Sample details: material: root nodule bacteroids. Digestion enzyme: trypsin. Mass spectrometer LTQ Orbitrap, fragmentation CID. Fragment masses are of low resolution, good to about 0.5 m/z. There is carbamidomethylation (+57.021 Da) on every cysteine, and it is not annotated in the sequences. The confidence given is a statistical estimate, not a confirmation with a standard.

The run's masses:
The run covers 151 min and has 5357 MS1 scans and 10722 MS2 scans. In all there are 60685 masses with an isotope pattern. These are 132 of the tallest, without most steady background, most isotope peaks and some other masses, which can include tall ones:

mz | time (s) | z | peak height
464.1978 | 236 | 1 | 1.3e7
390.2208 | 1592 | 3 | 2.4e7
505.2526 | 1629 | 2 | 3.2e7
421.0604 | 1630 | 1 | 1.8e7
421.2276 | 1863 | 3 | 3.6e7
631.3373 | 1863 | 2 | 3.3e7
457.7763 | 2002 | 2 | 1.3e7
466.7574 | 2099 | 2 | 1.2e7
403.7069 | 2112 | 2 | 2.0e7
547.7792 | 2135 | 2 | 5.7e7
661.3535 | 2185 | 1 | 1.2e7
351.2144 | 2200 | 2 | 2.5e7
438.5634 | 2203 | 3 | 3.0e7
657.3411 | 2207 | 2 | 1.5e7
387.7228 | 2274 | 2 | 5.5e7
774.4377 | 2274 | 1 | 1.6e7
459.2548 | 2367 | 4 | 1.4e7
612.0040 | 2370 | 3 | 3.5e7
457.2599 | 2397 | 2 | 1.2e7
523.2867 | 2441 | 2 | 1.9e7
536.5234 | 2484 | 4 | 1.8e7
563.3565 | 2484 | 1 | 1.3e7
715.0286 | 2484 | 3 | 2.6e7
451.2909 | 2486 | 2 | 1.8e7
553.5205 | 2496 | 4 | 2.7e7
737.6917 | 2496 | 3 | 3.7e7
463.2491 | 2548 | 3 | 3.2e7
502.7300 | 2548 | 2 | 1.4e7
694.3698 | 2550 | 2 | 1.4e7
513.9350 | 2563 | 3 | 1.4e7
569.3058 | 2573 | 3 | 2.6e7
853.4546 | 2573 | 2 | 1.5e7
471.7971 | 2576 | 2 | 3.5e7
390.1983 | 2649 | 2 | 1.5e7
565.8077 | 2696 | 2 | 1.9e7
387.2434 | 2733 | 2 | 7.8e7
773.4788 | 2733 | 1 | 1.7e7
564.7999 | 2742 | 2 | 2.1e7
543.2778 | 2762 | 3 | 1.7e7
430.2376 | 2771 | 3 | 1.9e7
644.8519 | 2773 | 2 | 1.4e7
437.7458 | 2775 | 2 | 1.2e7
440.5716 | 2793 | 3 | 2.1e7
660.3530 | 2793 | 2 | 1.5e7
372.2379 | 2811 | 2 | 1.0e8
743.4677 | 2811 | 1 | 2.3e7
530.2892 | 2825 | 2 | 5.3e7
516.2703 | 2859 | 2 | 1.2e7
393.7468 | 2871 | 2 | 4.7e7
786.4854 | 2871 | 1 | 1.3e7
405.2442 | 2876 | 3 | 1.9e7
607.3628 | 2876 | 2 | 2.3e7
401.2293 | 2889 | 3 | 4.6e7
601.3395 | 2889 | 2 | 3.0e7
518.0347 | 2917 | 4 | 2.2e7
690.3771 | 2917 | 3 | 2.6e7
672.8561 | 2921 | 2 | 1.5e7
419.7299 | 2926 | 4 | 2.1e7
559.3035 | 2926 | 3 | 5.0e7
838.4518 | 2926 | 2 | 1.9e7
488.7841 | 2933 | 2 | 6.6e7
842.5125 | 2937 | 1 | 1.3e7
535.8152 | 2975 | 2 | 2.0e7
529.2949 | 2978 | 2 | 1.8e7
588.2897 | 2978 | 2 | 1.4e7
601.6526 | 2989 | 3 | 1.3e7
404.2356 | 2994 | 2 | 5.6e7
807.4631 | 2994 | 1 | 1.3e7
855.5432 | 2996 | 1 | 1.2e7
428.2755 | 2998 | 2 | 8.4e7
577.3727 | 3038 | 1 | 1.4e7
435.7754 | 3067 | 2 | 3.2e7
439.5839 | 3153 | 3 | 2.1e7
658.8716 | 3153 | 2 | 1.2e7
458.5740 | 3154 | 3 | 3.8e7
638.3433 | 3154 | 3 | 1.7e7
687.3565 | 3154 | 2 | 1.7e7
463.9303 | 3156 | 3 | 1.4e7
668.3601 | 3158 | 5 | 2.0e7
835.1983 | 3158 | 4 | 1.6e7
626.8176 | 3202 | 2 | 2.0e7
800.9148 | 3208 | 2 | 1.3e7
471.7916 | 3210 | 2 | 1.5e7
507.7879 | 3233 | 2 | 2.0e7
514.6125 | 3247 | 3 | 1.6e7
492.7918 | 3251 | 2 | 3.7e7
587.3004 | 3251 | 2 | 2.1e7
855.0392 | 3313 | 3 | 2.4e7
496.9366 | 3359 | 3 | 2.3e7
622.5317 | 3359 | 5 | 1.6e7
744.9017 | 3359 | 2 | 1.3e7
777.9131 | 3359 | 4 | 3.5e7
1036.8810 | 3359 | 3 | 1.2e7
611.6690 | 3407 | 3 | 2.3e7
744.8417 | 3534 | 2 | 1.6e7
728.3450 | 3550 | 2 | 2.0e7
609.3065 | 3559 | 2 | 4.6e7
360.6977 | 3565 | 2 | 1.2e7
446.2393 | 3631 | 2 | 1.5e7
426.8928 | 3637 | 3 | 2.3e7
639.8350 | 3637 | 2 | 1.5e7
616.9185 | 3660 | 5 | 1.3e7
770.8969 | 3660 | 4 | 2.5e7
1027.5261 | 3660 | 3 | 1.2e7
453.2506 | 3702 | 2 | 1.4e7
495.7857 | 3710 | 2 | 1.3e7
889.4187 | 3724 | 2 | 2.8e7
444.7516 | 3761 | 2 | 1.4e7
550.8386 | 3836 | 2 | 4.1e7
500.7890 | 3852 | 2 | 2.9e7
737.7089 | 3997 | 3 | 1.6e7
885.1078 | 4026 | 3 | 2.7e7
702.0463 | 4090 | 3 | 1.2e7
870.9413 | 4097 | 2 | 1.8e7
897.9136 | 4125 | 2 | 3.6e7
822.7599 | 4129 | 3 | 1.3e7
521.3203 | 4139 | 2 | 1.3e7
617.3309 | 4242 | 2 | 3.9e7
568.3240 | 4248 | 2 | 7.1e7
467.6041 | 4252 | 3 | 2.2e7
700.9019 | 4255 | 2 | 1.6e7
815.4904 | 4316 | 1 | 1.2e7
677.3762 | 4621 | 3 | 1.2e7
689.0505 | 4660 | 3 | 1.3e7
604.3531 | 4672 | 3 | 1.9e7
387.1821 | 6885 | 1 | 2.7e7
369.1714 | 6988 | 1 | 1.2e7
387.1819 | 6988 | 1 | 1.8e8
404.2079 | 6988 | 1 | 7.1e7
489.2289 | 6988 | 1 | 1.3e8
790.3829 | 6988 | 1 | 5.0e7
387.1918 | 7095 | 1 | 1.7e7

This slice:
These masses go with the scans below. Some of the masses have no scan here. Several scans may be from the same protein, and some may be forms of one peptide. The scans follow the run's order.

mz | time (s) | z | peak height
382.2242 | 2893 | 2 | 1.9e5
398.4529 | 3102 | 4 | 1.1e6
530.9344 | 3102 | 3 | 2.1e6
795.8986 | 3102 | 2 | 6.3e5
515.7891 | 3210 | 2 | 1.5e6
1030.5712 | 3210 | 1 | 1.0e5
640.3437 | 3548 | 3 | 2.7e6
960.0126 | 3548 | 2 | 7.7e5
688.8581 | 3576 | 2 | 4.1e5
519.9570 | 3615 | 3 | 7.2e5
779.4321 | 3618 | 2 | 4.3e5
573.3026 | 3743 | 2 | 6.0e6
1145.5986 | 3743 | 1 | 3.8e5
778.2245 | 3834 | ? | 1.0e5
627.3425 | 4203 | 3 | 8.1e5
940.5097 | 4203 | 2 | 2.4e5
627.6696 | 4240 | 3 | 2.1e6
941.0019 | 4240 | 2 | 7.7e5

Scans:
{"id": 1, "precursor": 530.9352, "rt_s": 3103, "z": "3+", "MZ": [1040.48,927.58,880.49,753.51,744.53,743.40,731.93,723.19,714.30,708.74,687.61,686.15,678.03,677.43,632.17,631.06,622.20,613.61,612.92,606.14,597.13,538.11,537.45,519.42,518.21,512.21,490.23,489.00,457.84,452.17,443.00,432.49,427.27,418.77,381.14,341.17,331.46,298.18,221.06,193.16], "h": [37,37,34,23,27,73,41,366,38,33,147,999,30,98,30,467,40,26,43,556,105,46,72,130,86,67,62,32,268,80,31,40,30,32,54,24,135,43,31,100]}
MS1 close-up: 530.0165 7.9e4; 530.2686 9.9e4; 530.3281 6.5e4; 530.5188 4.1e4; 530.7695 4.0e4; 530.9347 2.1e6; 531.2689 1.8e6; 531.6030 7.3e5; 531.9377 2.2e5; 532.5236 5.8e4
Assignments: y3 at 331.46, y7++ at 432.49, y8++ at 489.00, y9++ at 537.45, y10++ at 606.14, y11++ at 686.15, y11+++ at 457.84, b2 at 221.06, b3 at 381.14, b4 at 518.21, b7++ at 443.00, b10++ at 631.06, b11++ at 687.61, b12++ at 723.19, a2 at 193.16, a4 at 490.23, y10-H2O++ or b5-H2O at 597.13
Ranked matches:
1) GYCHPIRFNDLAK, very strong
From: Bacterial extracellular solute-binding family protein (DLJ82_1506, A0A2Z4YCE6)

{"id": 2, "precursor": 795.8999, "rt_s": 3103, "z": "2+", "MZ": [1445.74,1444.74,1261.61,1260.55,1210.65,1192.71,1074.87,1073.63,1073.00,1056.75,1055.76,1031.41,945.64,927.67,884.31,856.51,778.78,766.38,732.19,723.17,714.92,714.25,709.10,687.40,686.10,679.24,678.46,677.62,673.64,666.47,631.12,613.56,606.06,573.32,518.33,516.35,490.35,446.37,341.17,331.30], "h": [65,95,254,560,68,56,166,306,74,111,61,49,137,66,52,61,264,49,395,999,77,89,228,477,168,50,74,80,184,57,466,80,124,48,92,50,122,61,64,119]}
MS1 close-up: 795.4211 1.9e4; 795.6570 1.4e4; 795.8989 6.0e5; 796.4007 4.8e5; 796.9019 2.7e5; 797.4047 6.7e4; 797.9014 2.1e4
The same neutral mass as scan 1, at another charge and at about the same time. The peaks in common include scan 1's b4, b10++, b11++, b12++, y3, y10++ and y11++.
Assignments: y3 at 331.30, y4 at 446.37, y9 at 1073.63, y10 at 1210.65, y10++ at 606.06, y11++ at 686.10, b4 at 518.33, b8 at 1031.41, b8++ at 516.35, b9++ at 573.32, b10 at 1260.55, b10++ at 631.12, b11++ at 687.40, b12 at 1444.74, b12++ at 723.17, y9-H2O at 1055.76, y10-H2O at 1192.71, a4 at 490.35, a7 at 856.51, b10 13C at 1261.61, b12 13C at 1445.74
Ranked matches:
1) GYCHPIRFNDLAK, very strong
From: Bacterial extracellular solute-binding family protein (DLJ82_1506, A0A2Z4YCE6)

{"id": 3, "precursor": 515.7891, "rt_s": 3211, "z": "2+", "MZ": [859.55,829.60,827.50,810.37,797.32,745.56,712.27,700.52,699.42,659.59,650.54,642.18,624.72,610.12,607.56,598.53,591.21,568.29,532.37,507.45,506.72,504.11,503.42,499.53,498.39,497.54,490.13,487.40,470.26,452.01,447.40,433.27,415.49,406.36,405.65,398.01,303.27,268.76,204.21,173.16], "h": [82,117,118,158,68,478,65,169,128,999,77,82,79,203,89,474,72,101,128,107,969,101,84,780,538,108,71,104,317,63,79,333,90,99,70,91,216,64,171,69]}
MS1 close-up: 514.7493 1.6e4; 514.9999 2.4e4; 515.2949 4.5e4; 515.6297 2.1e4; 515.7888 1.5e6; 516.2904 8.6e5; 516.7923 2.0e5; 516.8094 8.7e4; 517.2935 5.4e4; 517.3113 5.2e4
Assignments: y2 at 204.21, y3 at 303.27, y5 at 499.53, y6 at 598.53, y7 at 745.56, y8 at 859.55, b4 at 433.27, b5 at 532.37, b8 at 827.50, precursor-H2O++ at 506.72
Ranked matches:
1) NGNFVPVVGK, very strong
From: Bacterial extracellular solute-binding family protein (DLJ82_1506, A0A2Z4YCE6)

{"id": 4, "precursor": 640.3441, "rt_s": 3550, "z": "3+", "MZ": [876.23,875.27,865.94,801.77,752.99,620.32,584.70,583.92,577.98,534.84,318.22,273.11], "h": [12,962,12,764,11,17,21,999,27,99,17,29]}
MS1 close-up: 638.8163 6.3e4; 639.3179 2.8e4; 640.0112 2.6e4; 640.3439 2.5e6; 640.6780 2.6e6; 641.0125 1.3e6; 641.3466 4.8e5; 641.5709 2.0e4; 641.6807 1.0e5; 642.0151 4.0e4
Assignments: y15++ at 801.77, y15+++ at 534.84, y16++ at 875.27, y16+++ at 583.92, b3 at 318.22
Ranked matches:
1) AVFPTLEEQSAGKEAITK, weak
From: Bacterial extracellular solute-binding family protein (DLJ82_1506, A0A2Z4YCE6), if the peptide is right

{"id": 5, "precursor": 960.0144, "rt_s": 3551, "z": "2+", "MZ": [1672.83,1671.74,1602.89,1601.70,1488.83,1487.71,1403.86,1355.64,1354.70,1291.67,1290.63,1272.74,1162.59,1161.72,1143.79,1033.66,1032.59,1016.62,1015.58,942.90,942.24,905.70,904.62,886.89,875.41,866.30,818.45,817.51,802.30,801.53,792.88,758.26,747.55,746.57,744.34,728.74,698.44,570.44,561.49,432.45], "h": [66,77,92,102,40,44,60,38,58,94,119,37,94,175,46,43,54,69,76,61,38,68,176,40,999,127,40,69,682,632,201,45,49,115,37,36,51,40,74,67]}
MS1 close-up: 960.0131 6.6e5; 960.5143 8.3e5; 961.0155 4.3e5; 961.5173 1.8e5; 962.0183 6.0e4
Assignments: y4 at 432.45, y5 at 561.49, y7 at 746.57, y8 at 817.51, y9 at 904.62, y10 at 1032.59, y11 at 1161.72, y12 at 1290.63, y13 at 1403.86, y15 at 1601.70, y15++ at 801.53, y16++ at 875.41, y11-H2O at 1143.79, y12-H2O at 1272.74, y16-H2O++ at 866.30, y7 13C at 747.55, y8 13C at 818.45, y9 13C at 905.70, y10 13C at 1033.66, y11 13C at 1162.59, y12 13C at 1291.67, y15 13C at 1602.89
Ranked matches:
1) AVFPTLEEQSAGKEAITK, very strong
From: Bacterial extracellular solute-binding family protein (DLJ82_1506, A0A2Z4YCE6)

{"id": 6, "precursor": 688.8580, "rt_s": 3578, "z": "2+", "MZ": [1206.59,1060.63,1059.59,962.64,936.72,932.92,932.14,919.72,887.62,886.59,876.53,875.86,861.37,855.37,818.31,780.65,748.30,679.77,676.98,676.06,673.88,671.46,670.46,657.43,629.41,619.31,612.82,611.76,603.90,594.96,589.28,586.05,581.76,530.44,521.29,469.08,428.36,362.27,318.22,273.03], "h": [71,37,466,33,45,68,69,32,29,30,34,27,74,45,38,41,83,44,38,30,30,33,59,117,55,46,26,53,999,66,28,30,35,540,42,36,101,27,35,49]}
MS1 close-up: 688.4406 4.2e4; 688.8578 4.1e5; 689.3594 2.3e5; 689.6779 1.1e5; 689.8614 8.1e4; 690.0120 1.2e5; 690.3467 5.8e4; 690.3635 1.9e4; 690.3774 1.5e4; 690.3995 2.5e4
Compared with scan 5, this peptide measures about 542.31 Da lighter. Shifted by that mass: scan 5's y9 to 362.27 (y4 here), y11 to 619.31 (y6 here), y12 to 748.30 (y7 here), y13 to 861.37 (y8 here), y15 to 1059.59 (y10 here).
Assignments: y4 at 362.27, y6 at 619.31, y7 at 748.30, y8 at 861.37, y10 at 1059.59, y10++ at 530.44, y11 at 1206.59, y11++ at 603.90, b3 at 318.22, b6 at 629.41, y10 13C at 1060.63
Ranked matches:
1) AVFPTLEEQSAGK, very strong
From: Bacterial extracellular solute-binding family protein (DLJ82_1506, A0A2Z4YCE6)

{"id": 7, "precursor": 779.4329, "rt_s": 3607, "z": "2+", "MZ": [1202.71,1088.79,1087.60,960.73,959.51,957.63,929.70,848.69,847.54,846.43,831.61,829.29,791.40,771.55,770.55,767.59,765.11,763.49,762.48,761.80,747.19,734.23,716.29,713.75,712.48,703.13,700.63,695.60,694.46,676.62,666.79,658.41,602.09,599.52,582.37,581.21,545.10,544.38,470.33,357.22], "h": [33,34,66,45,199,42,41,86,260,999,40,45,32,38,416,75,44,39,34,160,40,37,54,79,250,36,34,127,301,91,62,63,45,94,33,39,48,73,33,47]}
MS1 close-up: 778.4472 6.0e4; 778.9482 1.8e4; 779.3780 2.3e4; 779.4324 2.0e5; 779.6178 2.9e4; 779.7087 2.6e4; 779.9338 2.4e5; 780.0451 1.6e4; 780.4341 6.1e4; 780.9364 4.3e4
Assignments: y5 at 581.21, y8 at 846.43, y9 at 959.51, y10 at 1087.60, y10++ at 544.38, y11 at 1202.71, y12++ at 658.41, b5 at 599.52, b6 at 712.48, b6-H2O at 694.46, b7-H2O at 791.40, precursor-H2O++ at 770.55, b6-H2O 13C at 695.60, y8 13C at 847.54, y10 13C at 1088.79
Ranked matches:
1) ELLDKLPPAAAYEK, strong
From: Bacterial extracellular solute-binding family protein (DLJ82_1506, A0A2Z4YCE6)

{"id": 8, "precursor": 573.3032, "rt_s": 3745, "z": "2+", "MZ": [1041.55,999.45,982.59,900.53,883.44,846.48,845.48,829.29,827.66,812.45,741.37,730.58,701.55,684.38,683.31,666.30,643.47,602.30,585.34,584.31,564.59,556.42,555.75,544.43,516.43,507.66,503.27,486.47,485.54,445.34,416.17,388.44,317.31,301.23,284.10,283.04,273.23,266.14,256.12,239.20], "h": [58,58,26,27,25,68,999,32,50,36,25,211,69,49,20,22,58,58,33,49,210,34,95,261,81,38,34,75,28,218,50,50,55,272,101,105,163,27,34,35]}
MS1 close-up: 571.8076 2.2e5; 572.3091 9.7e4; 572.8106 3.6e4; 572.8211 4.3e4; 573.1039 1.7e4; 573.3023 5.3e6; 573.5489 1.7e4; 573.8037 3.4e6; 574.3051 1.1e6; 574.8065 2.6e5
Assignments: y3 at 317.31, y4 at 388.44, y5 at 445.34, y6 at 544.43, y7 at 643.47, y8 at 730.58, y9 at 845.48, y10++ at 516.43, b2 at 301.23, b3 at 416.17, b4 at 503.27, b5 at 602.30, b9 at 900.53, b10 at 999.45, y9-H2O at 827.66, b2-H2O at 283.04, b5-H2O at 584.31, b6-H2O at 683.31, b6-NH3 at 684.38, b7-NH3 at 741.37, b8-NH3 at 812.45, b9-NH3 at 883.44, b10-NH3 at 982.59, a2 at 273.23, precursor-H2O++ at 564.59, y9 13C at 846.48
Ranked matches:
1) NWDSVVGAAVK, very strong
From: Bacterial extracellular solute-binding family protein (DLJ82_1506, A0A2Z4YCE6)

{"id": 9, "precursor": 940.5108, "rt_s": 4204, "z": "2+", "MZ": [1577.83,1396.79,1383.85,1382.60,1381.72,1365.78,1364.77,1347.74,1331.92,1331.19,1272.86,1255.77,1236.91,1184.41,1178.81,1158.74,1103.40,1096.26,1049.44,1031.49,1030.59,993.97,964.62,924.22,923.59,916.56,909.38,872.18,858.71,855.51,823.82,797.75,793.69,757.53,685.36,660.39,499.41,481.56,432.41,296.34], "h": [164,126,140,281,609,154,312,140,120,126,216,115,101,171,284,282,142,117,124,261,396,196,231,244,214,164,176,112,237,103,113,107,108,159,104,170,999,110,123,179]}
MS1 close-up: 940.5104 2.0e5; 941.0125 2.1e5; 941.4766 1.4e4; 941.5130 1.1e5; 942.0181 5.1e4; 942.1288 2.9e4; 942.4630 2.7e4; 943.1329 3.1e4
Assignments: y5 at 499.41, y9 at 916.56, y10 at 1030.59, y11 at 1158.74, y12 at 1272.86, y15++ at 793.69, b8 at 964.62, b12 at 1381.72, b14 at 1577.83, y12-NH3 at 1255.77, b12-NH3 at 1364.77, y10 13C at 1031.49, b12-NH3 13C at 1365.78, b12 13C at 1382.60
Ranked matches:
1) FFAELNKNGNFVPVVGK, very strong
From: Bacterial extracellular solute-binding family protein (DLJ82_1506, A0A2Z4YCE6)

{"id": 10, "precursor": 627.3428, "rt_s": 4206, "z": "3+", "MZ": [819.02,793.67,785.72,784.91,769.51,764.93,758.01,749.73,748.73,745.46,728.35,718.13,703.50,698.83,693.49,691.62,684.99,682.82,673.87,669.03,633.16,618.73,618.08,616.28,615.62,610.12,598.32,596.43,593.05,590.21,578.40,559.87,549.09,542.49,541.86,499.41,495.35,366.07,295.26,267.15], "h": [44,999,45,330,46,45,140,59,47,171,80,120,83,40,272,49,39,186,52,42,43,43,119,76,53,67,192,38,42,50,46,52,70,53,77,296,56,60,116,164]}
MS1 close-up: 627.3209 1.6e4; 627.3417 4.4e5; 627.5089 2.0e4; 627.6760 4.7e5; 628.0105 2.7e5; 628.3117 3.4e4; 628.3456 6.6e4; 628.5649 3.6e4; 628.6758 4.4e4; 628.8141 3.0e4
Compared with scan 3, this peptide measures about 849.44 Da heavier. Shared peaks include scan 3's y5, y6 and y7.
Assignments: y5 at 499.41, y6 at 598.32, y7 at 745.46, y13++ at 693.49, y14++ at 758.01, y15++ at 793.67, b2 at 295.26, b3 at 366.07, b4 at 495.35, b12++ at 691.62, a2 at 267.15, b12-H2O++ or b12-NH3++ at 682.82, y15-H2O++ or y15-NH3++ at 784.91
Ranked matches:
1) FFAELNKNGNFVPVVGK, strong
From: Bacterial extracellular solute-binding family protein (DLJ82_1506, A0A2Z4YCE6)

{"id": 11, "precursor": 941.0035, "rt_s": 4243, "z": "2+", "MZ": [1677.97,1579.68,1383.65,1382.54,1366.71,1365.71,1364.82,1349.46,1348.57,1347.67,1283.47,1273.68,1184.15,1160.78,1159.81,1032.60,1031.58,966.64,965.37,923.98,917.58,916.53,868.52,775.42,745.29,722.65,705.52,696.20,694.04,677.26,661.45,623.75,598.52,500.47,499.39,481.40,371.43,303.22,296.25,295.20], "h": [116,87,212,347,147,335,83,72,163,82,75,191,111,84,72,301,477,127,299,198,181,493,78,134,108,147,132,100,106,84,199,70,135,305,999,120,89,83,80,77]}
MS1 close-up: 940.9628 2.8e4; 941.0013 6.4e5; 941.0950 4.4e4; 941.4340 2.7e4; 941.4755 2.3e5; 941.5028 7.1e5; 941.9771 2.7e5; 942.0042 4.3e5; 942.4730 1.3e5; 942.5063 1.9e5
Against scan 10, this peptide measures about 0.99 Da heavier. The peaks in common include that scan's b2, y5, y6 and y7.
Assignments: y3 at 303.22, y5 at 499.39, y6 at 598.52, y7 at 745.29, y9 at 916.53, y10 at 1031.58, y11 at 1159.81, y12 at 1273.68, y13++ at 694.04, b2 at 295.20, b6 at 722.65, b8 at 965.37, b11 at 1283.47, b12 at 1382.54, b15 at 1677.97, y5-H2O at 481.40, b6-NH3 at 705.52, b12-H2O at 1364.82, b12-NH3 at 1365.71, y5 13C at 500.47, y9 13C at 917.58, y10 13C at 1032.60, b12-NH3 13C at 1366.71, b12 13C at 1383.65
Ranked matches:
1) FFAELNKN[Deamidated]GNFVPVVGK, very strong
From: Bacterial extracellular solute-binding family protein (DLJ82_1506, A0A2Z4YCE6)

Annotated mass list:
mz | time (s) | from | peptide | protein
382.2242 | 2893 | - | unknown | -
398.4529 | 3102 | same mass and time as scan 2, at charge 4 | GYCHPIRFNDLAK | Bacterial extracellular solute-binding family protein (A0A2Z4YCE6)
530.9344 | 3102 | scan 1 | GYCHPIRFNDLAK | Bacterial extracellular solute-binding family protein (A0A2Z4YCE6)
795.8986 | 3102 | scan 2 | GYCHPIRFNDLAK | Bacterial extracellular solute-binding family protein (A0A2Z4YCE6)
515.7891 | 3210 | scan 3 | NGNFVPVVGK | Bacterial extracellular solute-binding family protein (A0A2Z4YCE6)
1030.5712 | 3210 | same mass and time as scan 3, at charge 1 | NGNFVPVVGK | Bacterial extracellular solute-binding family protein (A0A2Z4YCE6)
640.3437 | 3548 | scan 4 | AVFPTLEEQSAGKEAITK (uncertain) | Bacterial extracellular solute-binding family protein (A0A2Z4YCE6), if the peptide is right
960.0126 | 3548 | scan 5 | AVFPTLEEQSAGKEAITK | Bacterial extracellular solute-binding family protein (A0A2Z4YCE6)
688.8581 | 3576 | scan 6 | AVFPTLEEQSAGK | Bacterial extracellular solute-binding family protein (A0A2Z4YCE6)
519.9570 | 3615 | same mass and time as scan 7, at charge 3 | ELLDKLPPAAAYEK | Bacterial extracellular solute-binding family protein (A0A2Z4YCE6)
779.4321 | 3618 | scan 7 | ELLDKLPPAAAYEK | Bacterial extracellular solute-binding family protein (A0A2Z4YCE6)
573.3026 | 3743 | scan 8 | NWDSVVGAAVK | Bacterial extracellular solute-binding family protein (A0A2Z4YCE6)
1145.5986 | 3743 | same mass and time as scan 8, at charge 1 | NWDSVVGAAVK | Bacterial extracellular solute-binding family protein (A0A2Z4YCE6)
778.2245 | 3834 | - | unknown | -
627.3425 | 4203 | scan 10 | FFAELNKNGNFVPVVGK | Bacterial extracellular solute-binding family protein (A0A2Z4YCE6)
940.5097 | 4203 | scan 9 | FFAELNKNGNFVPVVGK | Bacterial extracellular solute-binding family protein (A0A2Z4YCE6)
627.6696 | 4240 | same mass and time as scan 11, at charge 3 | FFAELNKN[Deamidated]GNFVPVVGK | Bacterial extracellular solute-binding family protein (A0A2Z4YCE6)
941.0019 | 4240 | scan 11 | FFAELNKN[Deamidated]GNFVPVVGK | Bacterial extracellular solute-binding family protein (A0A2Z4YCE6)

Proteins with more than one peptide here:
- Scans 1, 2, 3, 5, 6, 7, 8, 9, 10 and 11: 7 peptides of Bacterial extracellular solute-binding family protein (DLJ82_1506, A0A2Z4YCE6). These scans cover residues 211-227, 306-318 and 325-367 of its 367 residues. Scan 4 may belong here too.